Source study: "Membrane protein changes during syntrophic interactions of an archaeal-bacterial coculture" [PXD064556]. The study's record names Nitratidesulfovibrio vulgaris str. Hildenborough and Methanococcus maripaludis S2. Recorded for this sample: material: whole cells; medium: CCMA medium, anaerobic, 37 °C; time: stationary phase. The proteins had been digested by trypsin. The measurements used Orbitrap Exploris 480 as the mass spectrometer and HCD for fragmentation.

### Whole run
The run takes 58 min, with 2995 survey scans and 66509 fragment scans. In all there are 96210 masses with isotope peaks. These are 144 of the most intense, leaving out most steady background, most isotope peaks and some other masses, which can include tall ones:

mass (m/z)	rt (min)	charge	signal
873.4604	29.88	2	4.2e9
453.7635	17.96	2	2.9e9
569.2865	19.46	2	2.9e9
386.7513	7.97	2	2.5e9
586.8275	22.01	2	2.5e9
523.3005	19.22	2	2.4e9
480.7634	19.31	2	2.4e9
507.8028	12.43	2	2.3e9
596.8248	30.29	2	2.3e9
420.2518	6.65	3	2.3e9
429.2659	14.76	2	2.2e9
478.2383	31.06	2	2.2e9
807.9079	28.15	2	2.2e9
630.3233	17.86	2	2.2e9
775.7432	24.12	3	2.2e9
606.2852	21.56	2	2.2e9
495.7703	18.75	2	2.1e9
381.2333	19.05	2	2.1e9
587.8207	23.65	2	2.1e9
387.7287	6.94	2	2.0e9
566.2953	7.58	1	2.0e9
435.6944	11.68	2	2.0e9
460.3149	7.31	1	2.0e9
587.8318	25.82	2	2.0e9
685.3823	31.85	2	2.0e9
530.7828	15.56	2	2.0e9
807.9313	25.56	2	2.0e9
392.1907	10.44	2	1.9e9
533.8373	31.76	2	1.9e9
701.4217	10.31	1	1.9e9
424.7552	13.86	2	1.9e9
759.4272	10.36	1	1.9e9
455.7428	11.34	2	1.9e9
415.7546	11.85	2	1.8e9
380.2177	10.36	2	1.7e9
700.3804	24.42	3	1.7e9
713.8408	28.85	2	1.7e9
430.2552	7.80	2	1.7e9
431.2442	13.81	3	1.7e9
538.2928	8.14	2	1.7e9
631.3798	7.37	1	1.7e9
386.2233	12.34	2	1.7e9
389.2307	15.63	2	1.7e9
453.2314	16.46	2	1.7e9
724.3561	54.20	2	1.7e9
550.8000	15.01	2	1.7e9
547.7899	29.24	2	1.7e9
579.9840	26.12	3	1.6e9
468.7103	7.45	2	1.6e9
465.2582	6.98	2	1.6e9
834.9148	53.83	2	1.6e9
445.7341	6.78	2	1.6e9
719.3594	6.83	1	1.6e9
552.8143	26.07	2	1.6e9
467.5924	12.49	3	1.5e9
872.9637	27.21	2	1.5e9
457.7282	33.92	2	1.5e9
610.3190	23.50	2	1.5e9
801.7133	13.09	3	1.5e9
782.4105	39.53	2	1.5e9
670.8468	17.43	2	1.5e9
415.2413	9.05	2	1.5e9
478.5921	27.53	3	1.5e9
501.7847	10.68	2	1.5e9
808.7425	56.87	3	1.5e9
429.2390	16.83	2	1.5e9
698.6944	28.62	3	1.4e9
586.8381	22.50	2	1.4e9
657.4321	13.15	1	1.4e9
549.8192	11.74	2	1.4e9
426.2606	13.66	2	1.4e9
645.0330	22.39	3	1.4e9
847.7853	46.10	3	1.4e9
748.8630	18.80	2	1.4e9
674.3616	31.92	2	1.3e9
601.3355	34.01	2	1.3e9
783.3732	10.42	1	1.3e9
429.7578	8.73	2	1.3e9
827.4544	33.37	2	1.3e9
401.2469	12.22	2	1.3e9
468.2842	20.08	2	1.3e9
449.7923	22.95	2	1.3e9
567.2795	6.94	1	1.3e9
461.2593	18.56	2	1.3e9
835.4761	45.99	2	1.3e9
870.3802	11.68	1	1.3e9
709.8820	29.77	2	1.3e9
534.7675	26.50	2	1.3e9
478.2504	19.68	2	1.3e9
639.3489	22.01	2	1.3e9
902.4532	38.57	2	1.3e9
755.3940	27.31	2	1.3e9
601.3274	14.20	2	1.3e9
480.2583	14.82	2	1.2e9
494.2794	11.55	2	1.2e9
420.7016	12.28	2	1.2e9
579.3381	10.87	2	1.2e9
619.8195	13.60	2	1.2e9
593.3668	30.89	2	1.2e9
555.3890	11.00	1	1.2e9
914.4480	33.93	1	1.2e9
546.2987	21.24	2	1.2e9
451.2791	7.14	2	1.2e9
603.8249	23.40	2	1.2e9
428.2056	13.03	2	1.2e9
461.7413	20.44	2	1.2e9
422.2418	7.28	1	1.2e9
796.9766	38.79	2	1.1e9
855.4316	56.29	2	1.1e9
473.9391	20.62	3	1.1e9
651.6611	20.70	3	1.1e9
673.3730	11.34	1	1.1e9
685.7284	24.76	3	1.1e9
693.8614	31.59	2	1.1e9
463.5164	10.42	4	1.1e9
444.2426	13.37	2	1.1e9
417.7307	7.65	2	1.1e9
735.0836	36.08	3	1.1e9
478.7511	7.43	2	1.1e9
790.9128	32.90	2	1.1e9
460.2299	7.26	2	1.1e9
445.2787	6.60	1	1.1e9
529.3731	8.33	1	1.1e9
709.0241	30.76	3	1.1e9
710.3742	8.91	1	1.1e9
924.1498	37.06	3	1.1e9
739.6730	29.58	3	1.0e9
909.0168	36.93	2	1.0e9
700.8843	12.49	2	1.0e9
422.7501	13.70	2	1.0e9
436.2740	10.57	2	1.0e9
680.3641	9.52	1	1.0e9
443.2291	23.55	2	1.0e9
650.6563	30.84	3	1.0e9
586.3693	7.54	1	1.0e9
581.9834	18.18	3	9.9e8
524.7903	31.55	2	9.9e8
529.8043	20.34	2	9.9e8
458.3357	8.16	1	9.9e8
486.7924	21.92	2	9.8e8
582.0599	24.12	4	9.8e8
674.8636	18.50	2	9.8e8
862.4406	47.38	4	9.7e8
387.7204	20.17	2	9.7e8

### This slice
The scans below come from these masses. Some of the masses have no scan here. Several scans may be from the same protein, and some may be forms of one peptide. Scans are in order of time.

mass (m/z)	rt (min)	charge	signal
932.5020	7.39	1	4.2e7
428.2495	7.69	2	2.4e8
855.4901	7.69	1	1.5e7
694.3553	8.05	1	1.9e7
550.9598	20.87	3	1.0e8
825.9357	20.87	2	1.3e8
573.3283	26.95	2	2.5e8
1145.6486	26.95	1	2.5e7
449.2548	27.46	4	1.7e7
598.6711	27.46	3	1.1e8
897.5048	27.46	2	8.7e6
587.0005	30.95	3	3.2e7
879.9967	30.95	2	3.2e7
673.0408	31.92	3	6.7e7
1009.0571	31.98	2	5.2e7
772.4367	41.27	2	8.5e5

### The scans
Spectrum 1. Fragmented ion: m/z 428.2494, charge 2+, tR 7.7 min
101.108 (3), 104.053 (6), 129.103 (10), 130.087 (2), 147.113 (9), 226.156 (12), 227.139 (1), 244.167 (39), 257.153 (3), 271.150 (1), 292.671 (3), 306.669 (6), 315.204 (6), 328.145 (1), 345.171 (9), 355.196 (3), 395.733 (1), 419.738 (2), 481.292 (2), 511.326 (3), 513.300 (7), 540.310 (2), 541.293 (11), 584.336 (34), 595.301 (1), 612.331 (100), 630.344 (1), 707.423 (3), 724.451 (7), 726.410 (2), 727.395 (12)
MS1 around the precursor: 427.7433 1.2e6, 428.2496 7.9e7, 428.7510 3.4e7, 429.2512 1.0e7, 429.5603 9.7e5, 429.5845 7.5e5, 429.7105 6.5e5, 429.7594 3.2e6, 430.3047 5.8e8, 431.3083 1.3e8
Candidates:
1. MGRPVAPK (confidence 99%)
From: Dehydrogenase, FMN-dependent family (DVU_2784, Q727S1, Nitratidesulfovibrio vulgaris)
Explained peaks: 101.108 = immonium K | 104.053 = immonium M | 129.103 = y1-H2O | 130.087 = y1-NH3 | 147.113 = y1 | 226.156 = y2-H2O | 227.139 = y2-NH3 | 244.167 = y2 | 271.150 = b5 2+ | 306.669 = b6 2+ | 315.204 = y3 | 328.145 = b3-NH3 | 345.171 = b3 | 355.196 = b7 2+ | 419.738 = precursor-NH3 2+ | 511.326 = y5 | 513.300 = a5 | 541.293 = b5 | 584.336 = a6 | 595.301 = b6-NH3 | 612.331 = b6 | 707.423 = y7-NH3 | 724.451 = y7

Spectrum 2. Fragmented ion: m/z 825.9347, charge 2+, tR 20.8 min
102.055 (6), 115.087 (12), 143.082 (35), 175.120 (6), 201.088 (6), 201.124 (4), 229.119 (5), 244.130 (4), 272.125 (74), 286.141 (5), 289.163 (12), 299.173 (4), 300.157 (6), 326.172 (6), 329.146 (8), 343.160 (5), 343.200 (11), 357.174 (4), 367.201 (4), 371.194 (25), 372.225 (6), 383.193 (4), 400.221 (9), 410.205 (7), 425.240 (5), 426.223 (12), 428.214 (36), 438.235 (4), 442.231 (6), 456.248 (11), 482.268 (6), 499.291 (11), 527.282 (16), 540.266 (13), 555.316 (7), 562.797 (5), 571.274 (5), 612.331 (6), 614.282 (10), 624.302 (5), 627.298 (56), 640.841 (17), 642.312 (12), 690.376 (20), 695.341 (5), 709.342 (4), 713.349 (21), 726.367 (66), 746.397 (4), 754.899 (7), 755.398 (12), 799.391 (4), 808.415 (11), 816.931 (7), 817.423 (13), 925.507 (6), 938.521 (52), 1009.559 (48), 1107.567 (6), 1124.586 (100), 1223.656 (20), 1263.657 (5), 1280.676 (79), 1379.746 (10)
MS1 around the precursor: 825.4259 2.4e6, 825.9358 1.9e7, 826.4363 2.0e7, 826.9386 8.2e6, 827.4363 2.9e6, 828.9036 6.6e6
Candidates:
1. AAEVGVDAIVVSNHGGR (confidence 99%)
From: Dehydrogenase, FMN-dependent family (DVU_2784, Q727S1, Nitratidesulfovibrio vulgaris)
Explained peaks: 102.055 = immonium E | 115.087 = a2 | 143.082 = b2 | 175.120 = y1 | 201.088 = internal AE | 201.124 = internal EV-CO | 229.119 = internal EV | 244.130 = a3 | 272.125 = b3 | 286.141 = internal EVG | 289.163 = y3 | 300.157 = internal AEV | 343.160 = internal GVDA | 343.200 = a4 | 371.194 = b4 | 400.221 = a5 | 410.205 = b5-H2O | 426.223 = y4 | 428.214 = b5 | 499.291 = a6 | 527.282 = b6 | 540.266 = y5 | 562.797 = y11 2+ | 612.331 = y12 2+ | 624.302 = b7-H2O | 627.298 = y6 | 640.841 = y13 2+ | 642.312 = b7 | 690.376 = y14 2+ | 695.341 = b8-H2O | 709.342 = y7-NH3 | 713.349 = b8 | 726.367 = y7 | 754.899 = y15 2+ | 755.398 = y15 2+ M+1 | 816.931 = precursor-H2O 2+ | 817.423 = precursor-NH3 2+ | 925.507 = b10 | 938.521 = y9 | 1009.559 = y10 | 1107.567 = y11-NH3 | 1124.586 = y11 | 1223.656 = y12 | 1263.657 = y13-NH3 | 1280.676 = y13 | 1379.746 = y14

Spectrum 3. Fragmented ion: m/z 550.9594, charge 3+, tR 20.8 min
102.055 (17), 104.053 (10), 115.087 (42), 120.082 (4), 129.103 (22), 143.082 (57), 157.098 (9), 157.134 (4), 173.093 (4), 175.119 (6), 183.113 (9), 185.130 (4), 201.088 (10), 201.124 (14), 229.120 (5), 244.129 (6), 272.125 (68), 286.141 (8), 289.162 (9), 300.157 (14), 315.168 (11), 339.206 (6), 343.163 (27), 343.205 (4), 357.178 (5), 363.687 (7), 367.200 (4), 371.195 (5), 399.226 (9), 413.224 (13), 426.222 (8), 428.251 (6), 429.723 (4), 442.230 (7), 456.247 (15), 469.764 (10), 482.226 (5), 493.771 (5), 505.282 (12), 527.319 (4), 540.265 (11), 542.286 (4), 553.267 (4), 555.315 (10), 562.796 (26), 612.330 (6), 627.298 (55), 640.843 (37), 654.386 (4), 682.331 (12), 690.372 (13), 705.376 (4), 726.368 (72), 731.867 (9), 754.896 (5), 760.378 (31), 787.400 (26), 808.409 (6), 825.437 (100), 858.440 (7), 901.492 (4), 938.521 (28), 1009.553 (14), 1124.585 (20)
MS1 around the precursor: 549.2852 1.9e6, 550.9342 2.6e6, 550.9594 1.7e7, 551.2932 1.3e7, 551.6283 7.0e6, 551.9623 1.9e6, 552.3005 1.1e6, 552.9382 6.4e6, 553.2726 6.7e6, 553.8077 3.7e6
Same neutral mass as scan 2, in a different charge state and at about the same time. The peaks in common include scan 2's y9, y10, y11, y11 2+, y12 2+, y13 2+, y14 2+ and y15 2+.
Candidates:
1. AAEVGVDAIVVSNHGGR (confidence 99%)
From: Dehydrogenase, FMN-dependent family (DVU_2784, Q727S1, Nitratidesulfovibrio vulgaris)
Explained peaks: 102.055 = immonium E | 115.087 = a2 | 129.103 = internal VG-CO | 143.082 = b2 | 157.098 = internal VG | 157.134 = internal AI-CO | 173.093 = internal AE-CO | 175.119 = y1 | 185.130 = internal AI | 201.088 = internal AE | 201.124 = internal EV-CO | 229.120 = internal EV | 244.129 = a3 | 272.125 = b3 | 286.141 = internal EVG | 289.162 = y3 | 300.157 = internal AEV | 343.163 = internal GVDA | 357.178 = internal AEVG | 363.687 = y7 2+ | 371.195 = b4 | 399.226 = internal VDAI | 413.224 = y8 2+ | 426.222 = y4 | 469.764 = y9 2+ | 505.282 = y10 2+ | 540.265 = y5 | 562.796 = y11 2+ | 612.330 = y12 2+ | 627.298 = y6 | 640.843 = y13 2+ | 690.372 = y14 2+ | 726.368 = y7 | 754.896 = y15 2+ | 825.437 = y8 | 938.521 = y9 | 1009.553 = y10 | 1124.585 = y11

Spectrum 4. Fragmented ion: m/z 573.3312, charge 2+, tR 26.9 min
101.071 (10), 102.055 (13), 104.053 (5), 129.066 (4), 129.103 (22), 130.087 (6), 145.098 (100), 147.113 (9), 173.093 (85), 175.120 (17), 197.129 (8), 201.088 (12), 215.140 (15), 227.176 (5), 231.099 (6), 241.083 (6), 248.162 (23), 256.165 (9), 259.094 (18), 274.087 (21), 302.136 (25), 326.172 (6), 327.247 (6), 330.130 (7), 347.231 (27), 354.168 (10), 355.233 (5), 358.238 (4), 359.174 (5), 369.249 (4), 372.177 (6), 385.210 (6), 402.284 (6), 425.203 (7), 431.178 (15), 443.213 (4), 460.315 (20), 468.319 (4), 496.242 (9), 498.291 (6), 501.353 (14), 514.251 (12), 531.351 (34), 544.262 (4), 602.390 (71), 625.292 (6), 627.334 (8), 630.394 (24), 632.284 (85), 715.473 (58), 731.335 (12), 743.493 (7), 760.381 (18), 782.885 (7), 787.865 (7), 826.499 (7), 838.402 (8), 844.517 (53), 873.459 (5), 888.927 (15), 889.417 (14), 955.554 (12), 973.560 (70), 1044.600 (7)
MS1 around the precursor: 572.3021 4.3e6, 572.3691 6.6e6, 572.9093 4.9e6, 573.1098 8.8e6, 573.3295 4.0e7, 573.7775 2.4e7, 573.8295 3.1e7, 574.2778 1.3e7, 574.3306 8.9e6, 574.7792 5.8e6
Candidates:
1. TAEELAAIVTK (confidence 99%)
From: Dehydrogenase, FMN-dependent family (DVU_2784, Q727S1, Nitratidesulfovibrio vulgaris)
Explained peaks: 102.055 = immonium E | 129.103 = y1-H2O | 130.087 = y1-NH3 | 145.098 = a2 | 147.113 = y1 | 173.093 = b2 | 201.088 = internal AE | 231.099 = internal EE-CO | 241.083 = internal EE-H2O | 248.162 = y2 | 256.165 = internal LAA | 259.094 = internal EE | 302.136 = b3 | 330.130 = internal AEE | 347.231 = y3 | 354.168 = internal EEL-H2O | 355.233 = internal AAIV | 358.238 = y7 2+ | 369.249 = internal LAAI | 372.177 = internal EEL | 385.210 = internal ELAA | 431.178 = b4 | 443.213 = internal AEEL | 460.315 = y4 | 531.351 = y5 | 544.262 = b5 | 602.390 = y6 | 715.473 = y7 | 826.499 = y8-H2O | 844.517 = y8 | 955.554 = y9-H2O | 973.560 = y9 | 1044.600 = y10

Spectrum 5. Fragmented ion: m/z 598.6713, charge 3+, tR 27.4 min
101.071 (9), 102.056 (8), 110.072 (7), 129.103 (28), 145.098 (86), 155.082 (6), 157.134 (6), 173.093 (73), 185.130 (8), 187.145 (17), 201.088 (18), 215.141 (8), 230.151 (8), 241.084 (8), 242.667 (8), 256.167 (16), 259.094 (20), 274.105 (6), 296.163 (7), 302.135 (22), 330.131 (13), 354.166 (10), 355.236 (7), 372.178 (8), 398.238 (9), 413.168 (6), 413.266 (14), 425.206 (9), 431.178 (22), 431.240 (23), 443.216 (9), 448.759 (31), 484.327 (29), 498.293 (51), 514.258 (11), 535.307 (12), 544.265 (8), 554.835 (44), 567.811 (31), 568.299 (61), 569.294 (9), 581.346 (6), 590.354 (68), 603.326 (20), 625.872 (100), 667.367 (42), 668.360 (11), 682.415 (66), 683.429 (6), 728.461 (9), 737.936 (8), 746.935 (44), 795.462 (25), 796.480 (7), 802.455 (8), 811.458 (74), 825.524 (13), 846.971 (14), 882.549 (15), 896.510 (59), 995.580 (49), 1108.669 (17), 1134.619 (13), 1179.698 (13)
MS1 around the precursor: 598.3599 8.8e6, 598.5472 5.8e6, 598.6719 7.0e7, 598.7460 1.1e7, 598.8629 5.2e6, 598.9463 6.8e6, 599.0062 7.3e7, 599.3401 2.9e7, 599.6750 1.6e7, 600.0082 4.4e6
Compared with scan 4, the neutral mass is about 648.34 Da heavier. Shared peaks include scan 4's b2, b3, b4 and b5. Shifted by that mass: scan 4's y1 to 795.462 (y8 here), y2 to 896.510 (y9 here), y3 to 995.580 (y10 here), y4 to 1108.669 (y11 here), y5 to 1179.698 (y12 here).
Candidates:
1. TAEELAAIVTKVHGAGAR (confidence 99%)
From: Dehydrogenase, FMN-dependent family (DVU_2784, Q727S1, Nitratidesulfovibrio vulgaris)
Explained peaks: 102.056 = immonium E | 110.072 = immonium H | 145.098 = a2 | 155.082 = b2-H2O | 157.134 = internal LA-CO | 173.093 = b2 | 185.130 = internal LA | 201.088 = internal AE | 230.151 = internal TK | 241.084 = internal EE-H2O | 256.167 = internal LAA | 259.094 = internal EE | 302.135 = b3 | 330.131 = internal AEE | 354.166 = internal EEL-H2O | 355.236 = internal AAIV | 372.178 = internal EEL | 398.238 = y8 2+ | 413.168 = b4-H2O | 431.178 = b4 | 431.240 = y5 | 443.216 = internal AEEL | 448.759 = y9 2+ | 498.293 = y10 2+ | 544.265 = b5 | 554.835 = y11 2+ | 568.299 = y6 | 581.346 = y12-H2O 2+ | 590.354 = y12 2+ | 625.872 = y13 2+ | 667.367 = y7 | 682.415 = y14 2+ | 737.936 = y15-H2O 2+ | 746.935 = y15 2+ | 795.462 = y8 | 802.455 = y16-H2O 2+ | 811.458 = y16 2+ | 846.971 = y17 2+ | 896.510 = y9 | 995.580 = y10 | 1108.669 = y11 | 1179.698 = y12

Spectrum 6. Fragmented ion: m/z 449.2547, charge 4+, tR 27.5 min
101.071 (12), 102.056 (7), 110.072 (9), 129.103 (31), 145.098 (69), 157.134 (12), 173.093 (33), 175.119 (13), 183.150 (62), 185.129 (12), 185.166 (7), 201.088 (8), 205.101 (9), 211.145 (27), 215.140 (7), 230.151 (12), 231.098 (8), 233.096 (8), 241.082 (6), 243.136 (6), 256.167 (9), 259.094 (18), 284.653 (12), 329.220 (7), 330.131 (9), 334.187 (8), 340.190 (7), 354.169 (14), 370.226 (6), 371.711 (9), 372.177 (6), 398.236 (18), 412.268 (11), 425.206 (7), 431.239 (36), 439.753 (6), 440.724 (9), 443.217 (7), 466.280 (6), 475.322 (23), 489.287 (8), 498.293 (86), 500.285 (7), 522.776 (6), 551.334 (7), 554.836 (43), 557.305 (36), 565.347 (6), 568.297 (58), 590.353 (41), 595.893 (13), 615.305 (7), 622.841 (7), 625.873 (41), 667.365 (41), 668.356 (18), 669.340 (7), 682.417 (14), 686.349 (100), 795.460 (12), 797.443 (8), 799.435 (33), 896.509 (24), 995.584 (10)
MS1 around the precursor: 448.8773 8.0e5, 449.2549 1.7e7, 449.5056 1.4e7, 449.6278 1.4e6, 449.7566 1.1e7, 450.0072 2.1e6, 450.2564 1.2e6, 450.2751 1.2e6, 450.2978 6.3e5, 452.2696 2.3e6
The same neutral mass as scan 5, at another charge and at about the same time. Recurring here: that scan's y8 2+, y9, y10, y10 2+, y11 2+, y12 2+, y13 2+ and y14 2+.
Candidates:
1. TAEELAAIVTKVHGAGAR (confidence 99%)
From: Dehydrogenase, FMN-dependent family (DVU_2784, Q727S1, Nitratidesulfovibrio vulgaris)
Explained peaks: 102.056 = immonium E | 110.072 = immonium H | 145.098 = a2 | 157.134 = internal LA-CO | 173.093 = b2 | 175.119 = y1 | 185.129 = internal LA | 201.088 = internal AE | 215.140 = internal EL-CO | 230.151 = internal TK | 231.098 = internal EE-CO | 241.082 = internal EE-H2O | 243.136 = internal EL | 256.167 = internal LAA | 259.094 = internal EE | 284.653 = y6 2+ | 329.220 = internal VTK | 330.131 = internal AEE | 334.187 = y7 2+ | 354.169 = internal EEL-H2O | 370.226 = y11 3+ | 372.177 = internal EEL | 398.236 = y8 2+ | 431.239 = y5 | 439.753 = y9-H2O 2+ | 443.217 = internal AEEL | 466.280 = internal TKVH | 489.287 = y10-H2O 2+ | 498.293 = y10 2+ | 554.836 = y11 2+ | 568.297 = y6 | 590.353 = y12 2+ | 615.305 = b6 | 625.873 = y13 2+ | 667.365 = y7 | 682.417 = y14 2+ | 795.460 = y8 | 896.509 = y9 | 995.584 = y10

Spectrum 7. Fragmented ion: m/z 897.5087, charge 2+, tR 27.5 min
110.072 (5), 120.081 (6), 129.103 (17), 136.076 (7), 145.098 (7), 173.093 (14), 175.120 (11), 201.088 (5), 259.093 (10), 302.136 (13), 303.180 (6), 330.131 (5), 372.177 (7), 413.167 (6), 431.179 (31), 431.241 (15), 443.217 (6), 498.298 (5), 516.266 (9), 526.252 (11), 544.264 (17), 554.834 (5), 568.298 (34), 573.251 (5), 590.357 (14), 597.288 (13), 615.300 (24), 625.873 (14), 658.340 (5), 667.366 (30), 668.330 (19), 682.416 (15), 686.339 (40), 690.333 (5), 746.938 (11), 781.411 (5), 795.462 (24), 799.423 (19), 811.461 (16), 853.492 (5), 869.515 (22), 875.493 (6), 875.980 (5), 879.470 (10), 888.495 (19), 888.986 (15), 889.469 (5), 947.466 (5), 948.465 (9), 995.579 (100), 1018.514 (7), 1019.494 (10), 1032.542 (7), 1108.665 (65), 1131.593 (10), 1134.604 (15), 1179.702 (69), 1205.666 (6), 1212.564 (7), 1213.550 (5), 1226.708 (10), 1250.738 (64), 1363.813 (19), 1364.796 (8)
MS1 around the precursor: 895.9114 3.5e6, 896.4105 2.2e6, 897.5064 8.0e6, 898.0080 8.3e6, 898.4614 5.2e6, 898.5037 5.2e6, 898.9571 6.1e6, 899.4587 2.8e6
The same neutral mass as scan 5, at another charge and at about the same time. Shared peaks include scan 5's y11, y11 2+, y12, y12 2+, y13 2+, y14 2+, y15 2+ and y16 2+.
Candidates:
1. TAEELAAIVTKVHGAGAR (confidence 90%)
From: Dehydrogenase, FMN-dependent family (DVU_2784, Q727S1, Nitratidesulfovibrio vulgaris)
Explained peaks: 110.072 = immonium H | 145.098 = a2 | 173.093 = b2 | 175.120 = y1 | 201.088 = internal AE | 259.093 = internal EE | 302.136 = b3 | 303.180 = y3 | 330.131 = internal AEE | 372.177 = internal EEL | 413.167 = b4-H2O | 431.179 = b4 | 431.241 = y5 | 443.217 = internal AEEL | 498.298 = y10 2+ | 516.266 = a5 | 526.252 = b5-H2O | 544.264 = b5 | 554.834 = y11 2+ | 568.298 = y6 | 590.357 = y12 2+ | 597.288 = b6-H2O | 615.300 = b6 | 625.873 = y13 2+ | 658.340 = a7 | 667.366 = y7 | 668.330 = b7-H2O | 682.416 = y14 2+ | 686.339 = b7 | 746.938 = y15 2+ | 781.411 = b8-H2O | 795.462 = y8 | 799.423 = b8 | 811.461 = y16 2+ | 888.495 = precursor-H2O 2+ | 888.986 = precursor-NH3 2+ | 995.579 = y10 | 1108.665 = y11 | 1179.702 = y12 | 1226.708 = b12 | 1250.738 = y13 | 1363.813 = y14

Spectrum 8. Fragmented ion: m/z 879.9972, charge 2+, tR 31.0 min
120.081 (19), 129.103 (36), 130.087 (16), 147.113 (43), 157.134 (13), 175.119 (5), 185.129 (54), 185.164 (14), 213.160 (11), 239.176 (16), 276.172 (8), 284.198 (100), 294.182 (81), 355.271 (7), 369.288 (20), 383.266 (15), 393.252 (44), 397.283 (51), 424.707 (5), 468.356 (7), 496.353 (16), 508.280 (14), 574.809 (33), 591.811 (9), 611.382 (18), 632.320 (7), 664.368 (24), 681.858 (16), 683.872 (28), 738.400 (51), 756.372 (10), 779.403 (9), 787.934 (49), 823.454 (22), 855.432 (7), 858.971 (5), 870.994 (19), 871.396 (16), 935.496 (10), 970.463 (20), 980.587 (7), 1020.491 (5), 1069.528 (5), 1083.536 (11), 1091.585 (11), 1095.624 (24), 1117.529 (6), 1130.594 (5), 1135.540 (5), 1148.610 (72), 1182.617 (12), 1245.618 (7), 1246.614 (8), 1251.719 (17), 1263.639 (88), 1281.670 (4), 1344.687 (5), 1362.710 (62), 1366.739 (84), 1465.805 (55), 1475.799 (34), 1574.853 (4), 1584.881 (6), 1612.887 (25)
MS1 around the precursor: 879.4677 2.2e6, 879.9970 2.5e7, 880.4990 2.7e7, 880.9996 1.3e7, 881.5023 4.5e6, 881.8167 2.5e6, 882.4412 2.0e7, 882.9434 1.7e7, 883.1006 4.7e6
Candidates:
1. LAVLVDGGVRDGVDVFK (confidence 99%)
From: Dehydrogenase, FMN-dependent family (DVU_2784, Q727S1, Nitratidesulfovibrio vulgaris)
Explained peaks: 120.081 = immonium F | 129.103 = y1-H2O | 130.087 = y1-NH3 | 147.113 = y1 | 157.134 = a2 | 185.129 = b2 | 185.164 = internal VL-CO | 213.160 = internal VL | 276.172 = y2-H2O | 284.198 = b3 | 294.182 = y2 | 369.288 = a4 | 383.266 = internal AVLV | 393.252 = y3 | 397.283 = b4 | 468.356 = a5 | 496.353 = b5 | 508.280 = y4 | 574.809 = y11 2+ | 611.382 = b6 | 632.320 = y12 2+ | 664.368 = y6 | 681.858 = y13 2+ | 683.872 = b14 2+ | 738.400 = y14 2+ | 779.403 = y7 | 787.934 = y15 2+ | 823.454 = y16 2+ | 870.994 = precursor-H2O 2+ | 935.496 = y8 | 980.587 = b10 | 1091.585 = y10 | 1095.624 = b11 | 1130.594 = y11-H2O | 1148.610 = y11 | 1245.618 = y12-H2O | 1246.614 = y12-NH3 | 1251.719 = b13 | 1263.639 = y12 | 1344.687 = y13-H2O | 1362.710 = y13 | 1366.739 = b14 | 1465.805 = b15 | 1475.799 = y14 | 1574.853 = y15 | 1584.881 = a16 | 1612.887 = b16

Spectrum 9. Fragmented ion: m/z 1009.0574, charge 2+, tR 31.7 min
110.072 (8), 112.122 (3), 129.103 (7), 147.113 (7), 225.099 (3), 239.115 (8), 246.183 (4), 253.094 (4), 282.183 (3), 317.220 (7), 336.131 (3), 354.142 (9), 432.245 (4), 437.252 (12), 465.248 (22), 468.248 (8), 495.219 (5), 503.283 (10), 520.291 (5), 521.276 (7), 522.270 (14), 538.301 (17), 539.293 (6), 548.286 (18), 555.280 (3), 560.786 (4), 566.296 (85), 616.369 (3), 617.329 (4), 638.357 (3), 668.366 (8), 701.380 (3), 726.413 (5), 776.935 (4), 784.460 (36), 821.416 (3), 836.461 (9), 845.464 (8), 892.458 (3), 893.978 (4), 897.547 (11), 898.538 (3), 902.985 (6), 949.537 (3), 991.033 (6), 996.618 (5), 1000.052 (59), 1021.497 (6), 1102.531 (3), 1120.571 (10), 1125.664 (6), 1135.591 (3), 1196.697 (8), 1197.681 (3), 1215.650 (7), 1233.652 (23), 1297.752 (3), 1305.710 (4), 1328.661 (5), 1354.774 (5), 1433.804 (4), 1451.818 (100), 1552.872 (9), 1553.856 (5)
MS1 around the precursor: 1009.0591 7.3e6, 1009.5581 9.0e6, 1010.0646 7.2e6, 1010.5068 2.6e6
Candidates:
1. VLDHTPGTAEVLPAIADAVK (confidence 99%)
From: Dehydrogenase, FMN-dependent family (DVU_2784, Q727S1, Nitratidesulfovibrio vulgaris)
Explained peaks: 110.072 = immonium H | 129.103 = y1-H2O | 147.113 = y1 | 225.099 = internal DH-CO | 239.115 = internal HT | 246.183 = y2 | 253.094 = internal DH | 282.183 = internal LPA | 317.220 = y3 | 336.131 = internal DHT-H2O | 354.142 = internal DHT | 432.245 = y4 | 437.252 = a4 | 465.248 = b4 | 468.248 = internal PAIAD | 503.283 = y5 | 538.301 = a5 | 548.286 = b5-H2O | 555.280 = internal PGTAEV | 560.786 = b11 2+ | 566.296 = b5 | 616.369 = y6 | 617.329 = b12 2+ | 701.380 = b14 2+ | 726.413 = y15 2+ | 776.935 = y16 2+ | 784.460 = y8 | 821.416 = b8 | 836.461 = y17-H2O 2+ | 845.464 = y17 2+ | 892.458 = b9 | 893.978 = y18-H2O 2+ | 897.547 = y9 | 902.985 = y18 2+ | 996.618 = y10 | 1000.052 = precursor-H2O 2+ | 1021.497 = b10 | 1120.571 = b11 | 1125.664 = y11 | 1196.697 = y12 | 1215.650 = b12-H2O | 1233.652 = b12 | 1297.752 = y13 | 1354.774 = y14 | 1433.804 = y15-H2O | 1451.818 = y15 | 1552.872 = y16

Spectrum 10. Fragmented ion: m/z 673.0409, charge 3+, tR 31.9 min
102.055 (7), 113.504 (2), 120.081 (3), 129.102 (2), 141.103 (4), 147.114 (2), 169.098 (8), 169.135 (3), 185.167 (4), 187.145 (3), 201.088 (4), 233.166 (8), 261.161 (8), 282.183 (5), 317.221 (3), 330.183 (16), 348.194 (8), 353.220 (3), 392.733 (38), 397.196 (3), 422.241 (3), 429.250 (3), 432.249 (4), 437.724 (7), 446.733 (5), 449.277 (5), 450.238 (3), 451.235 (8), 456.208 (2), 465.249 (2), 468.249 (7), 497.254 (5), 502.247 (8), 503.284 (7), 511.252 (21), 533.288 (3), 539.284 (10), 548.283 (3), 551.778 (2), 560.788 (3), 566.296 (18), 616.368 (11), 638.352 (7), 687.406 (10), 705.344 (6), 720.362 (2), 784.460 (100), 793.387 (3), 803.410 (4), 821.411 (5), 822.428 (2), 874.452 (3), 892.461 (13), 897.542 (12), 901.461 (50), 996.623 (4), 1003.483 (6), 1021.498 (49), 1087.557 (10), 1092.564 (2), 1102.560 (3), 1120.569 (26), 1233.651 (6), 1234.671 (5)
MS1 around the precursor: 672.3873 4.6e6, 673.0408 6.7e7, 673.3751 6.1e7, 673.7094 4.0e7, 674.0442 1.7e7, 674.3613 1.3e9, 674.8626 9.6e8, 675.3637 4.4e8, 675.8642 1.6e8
Same neutral mass as scan 9, in a different charge state and at about the same time. Recurring here: that scan's y1, y3, y4, y5, y6, y8, y9 and y10.
Candidates:
1. VLDHTPGTAEVLPAIADAVK (confidence 99%)
From: Dehydrogenase, FMN-dependent family (DVU_2784, Q727S1, Nitratidesulfovibrio vulgaris)
Explained peaks: 102.055 = immonium E | 129.102 = y1-H2O | 141.103 = internal PA-CO | 147.114 = y1 | 169.098 = internal PA | 185.167 = a2 | 201.088 = internal AE | 282.183 = internal LPA | 317.221 = y3 | 353.220 = internal PAIA | 392.733 = y8 2+ | 432.249 = y4 | 437.724 = b9-H2O 2+ | 446.733 = b9 2+ | 449.277 = y9 2+ | 456.208 = internal PGTAE | 465.249 = b4 | 468.249 = internal PAIAD | 502.247 = b10-H2O 2+ | 503.284 = y5 | 511.252 = b10 2+ | 539.284 = internal PAIADA | 548.283 = b5-H2O | 551.778 = b11-H2O 2+ | 560.788 = b11 2+ | 566.296 = b5 | 616.368 = y6 | 687.406 = y7 | 720.362 = b7 | 784.460 = y8 | 803.410 = b8-H2O | 821.411 = b8 | 874.452 = b9-H2O | 892.461 = b9 | 897.542 = y9 | 996.623 = y10 | 1003.483 = b10-H2O | 1021.498 = b10 | 1102.560 = b11-H2O | 1120.569 = b11 | 1233.651 = b12

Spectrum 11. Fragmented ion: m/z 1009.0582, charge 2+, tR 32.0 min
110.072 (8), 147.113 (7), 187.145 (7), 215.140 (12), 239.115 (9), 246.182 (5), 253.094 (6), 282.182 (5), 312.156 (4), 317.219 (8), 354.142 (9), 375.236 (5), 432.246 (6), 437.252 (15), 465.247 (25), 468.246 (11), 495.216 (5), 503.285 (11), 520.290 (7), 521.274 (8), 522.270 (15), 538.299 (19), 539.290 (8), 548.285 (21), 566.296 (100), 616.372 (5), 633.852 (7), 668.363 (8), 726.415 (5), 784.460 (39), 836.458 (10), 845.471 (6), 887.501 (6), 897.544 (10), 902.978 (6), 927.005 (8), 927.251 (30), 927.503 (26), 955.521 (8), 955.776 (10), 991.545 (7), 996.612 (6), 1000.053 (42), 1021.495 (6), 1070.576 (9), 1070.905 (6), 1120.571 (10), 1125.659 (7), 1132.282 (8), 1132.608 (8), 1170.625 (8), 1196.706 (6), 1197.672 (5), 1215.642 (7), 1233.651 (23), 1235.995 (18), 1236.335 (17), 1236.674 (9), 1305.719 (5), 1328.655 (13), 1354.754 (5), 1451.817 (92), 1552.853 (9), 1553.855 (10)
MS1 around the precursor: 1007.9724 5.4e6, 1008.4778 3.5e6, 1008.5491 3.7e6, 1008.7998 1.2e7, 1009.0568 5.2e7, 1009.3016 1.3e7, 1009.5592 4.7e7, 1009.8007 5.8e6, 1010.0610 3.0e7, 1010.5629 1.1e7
The same neutral mass as scan 10, in a different charge state and at about the same time. The peaks in common include that scan's y1, y3, y4, y5, y6, y8, y9 and y10.
Candidates:
1. VLDHTPGTAEVLPAIADAVK (confidence 99%)
From: Dehydrogenase, FMN-dependent family (DVU_2784, Q727S1, Nitratidesulfovibrio vulgaris)
Explained peaks: 110.072 = immonium H | 147.113 = y1 | 239.115 = internal HT | 246.182 = y2 | 253.094 = internal DH | 282.182 = internal LPA | 317.219 = y3 | 354.142 = internal DHT | 432.246 = y4 | 437.252 = a4 | 465.247 = b4 | 468.246 = internal PAIAD | 503.285 = y5 | 538.299 = a5 | 548.285 = b5-H2O | 566.296 = b5 | 616.372 = y6 | 726.415 = y15 2+ | 784.460 = y8 | 836.458 = y17-H2O 2+ | 845.471 = y17 2+ | 897.544 = y9 | 902.978 = y18 2+ | 927.005 = b19-H2O 2+ | 996.612 = y10 | 1000.053 = precursor-H2O 2+ | 1021.495 = b10 | 1120.571 = b11 | 1125.659 = y11 | 1215.642 = b12-H2O | 1233.651 = b12 | 1354.754 = y14 | 1451.817 = y15 | 1552.853 = y16 | 1553.855 = y16 M+1

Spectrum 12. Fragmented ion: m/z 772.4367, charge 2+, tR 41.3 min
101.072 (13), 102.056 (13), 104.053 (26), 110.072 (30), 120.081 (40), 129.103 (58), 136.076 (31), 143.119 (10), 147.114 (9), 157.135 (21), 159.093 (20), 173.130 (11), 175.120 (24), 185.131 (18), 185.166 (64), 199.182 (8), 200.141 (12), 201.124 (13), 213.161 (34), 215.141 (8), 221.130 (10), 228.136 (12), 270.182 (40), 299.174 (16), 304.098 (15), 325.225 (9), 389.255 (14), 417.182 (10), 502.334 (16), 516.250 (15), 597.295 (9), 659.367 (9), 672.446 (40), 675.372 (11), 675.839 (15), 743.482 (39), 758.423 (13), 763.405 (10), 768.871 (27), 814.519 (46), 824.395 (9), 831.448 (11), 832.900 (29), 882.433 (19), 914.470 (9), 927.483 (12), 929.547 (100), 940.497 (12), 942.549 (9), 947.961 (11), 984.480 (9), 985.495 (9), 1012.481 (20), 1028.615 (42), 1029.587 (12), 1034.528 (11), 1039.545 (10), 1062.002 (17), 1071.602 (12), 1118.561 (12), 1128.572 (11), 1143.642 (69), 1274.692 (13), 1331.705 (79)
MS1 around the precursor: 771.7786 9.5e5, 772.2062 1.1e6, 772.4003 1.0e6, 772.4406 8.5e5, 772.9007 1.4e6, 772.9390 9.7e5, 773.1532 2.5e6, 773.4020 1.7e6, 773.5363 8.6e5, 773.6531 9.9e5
Candidates:
1. VLGMDVDAAGLITLR (confidence 99%)
From: Dehydrogenase, FMN-dependent family (DVU_2784, Q727S1, Nitratidesulfovibrio vulgaris)
Explained peaks: 104.053 = immonium M | 175.120 = y1 | 185.166 = a2 | 213.161 = b2 | 215.141 = internal IT | 270.182 = b3 | 304.098 = internal GMD | 389.255 = y3 | 417.182 = internal LGMD | 502.334 = y4 | 516.250 = b5 | 672.446 = y6 | 743.482 = y7 | 814.519 = y8 | 929.547 = y9 | 1028.615 = y10 | 1143.642 = y11 | 1274.692 = y12 | 1331.705 = y13

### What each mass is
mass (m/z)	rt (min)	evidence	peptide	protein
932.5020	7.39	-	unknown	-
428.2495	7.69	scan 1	MGRPVAPK	Dehydrogenase, FMN-dependent family (Q727S1)
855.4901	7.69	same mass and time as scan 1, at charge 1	MGRPVAPK	Dehydrogenase, FMN-dependent family (Q727S1)
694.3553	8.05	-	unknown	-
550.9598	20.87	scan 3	AAEVGVDAIVVSNHGGR	Dehydrogenase, FMN-dependent family (Q727S1)
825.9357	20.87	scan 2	AAEVGVDAIVVSNHGGR	Dehydrogenase, FMN-dependent family (Q727S1)
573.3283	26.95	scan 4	TAEELAAIVTK	Dehydrogenase, FMN-dependent family (Q727S1)
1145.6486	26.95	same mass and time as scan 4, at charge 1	TAEELAAIVTK	Dehydrogenase, FMN-dependent family (Q727S1)
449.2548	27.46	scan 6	TAEELAAIVTKVHGAGAR	Dehydrogenase, FMN-dependent family (Q727S1)
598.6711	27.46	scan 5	TAEELAAIVTKVHGAGAR	Dehydrogenase, FMN-dependent family (Q727S1)
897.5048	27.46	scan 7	TAEELAAIVTKVHGAGAR	Dehydrogenase, FMN-dependent family (Q727S1)
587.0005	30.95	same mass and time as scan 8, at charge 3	LAVLVDGGVRDGVDVFK	Dehydrogenase, FMN-dependent family (Q727S1)
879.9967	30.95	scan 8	LAVLVDGGVRDGVDVFK	Dehydrogenase, FMN-dependent family (Q727S1)
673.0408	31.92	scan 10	VLDHTPGTAEVLPAIADAVK	Dehydrogenase, FMN-dependent family (Q727S1)
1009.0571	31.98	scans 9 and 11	VLDHTPGTAEVLPAIADAVK	Dehydrogenase, FMN-dependent family (Q727S1)
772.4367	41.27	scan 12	VLGMDVDAAGLITLR	Dehydrogenase, FMN-dependent family (Q727S1)

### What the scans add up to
- Scans 1, 2, 3, 4, 5, 6, 7, 8, 9, 10, 11 and 12: 7 peptides of Dehydrogenase, FMN-dependent family (DVU_2784, Q727S1, Nitratidesulfovibrio vulgaris). These scans cover residues 168-182, 184-209, 224-260 and 263-279 of its 341 residues.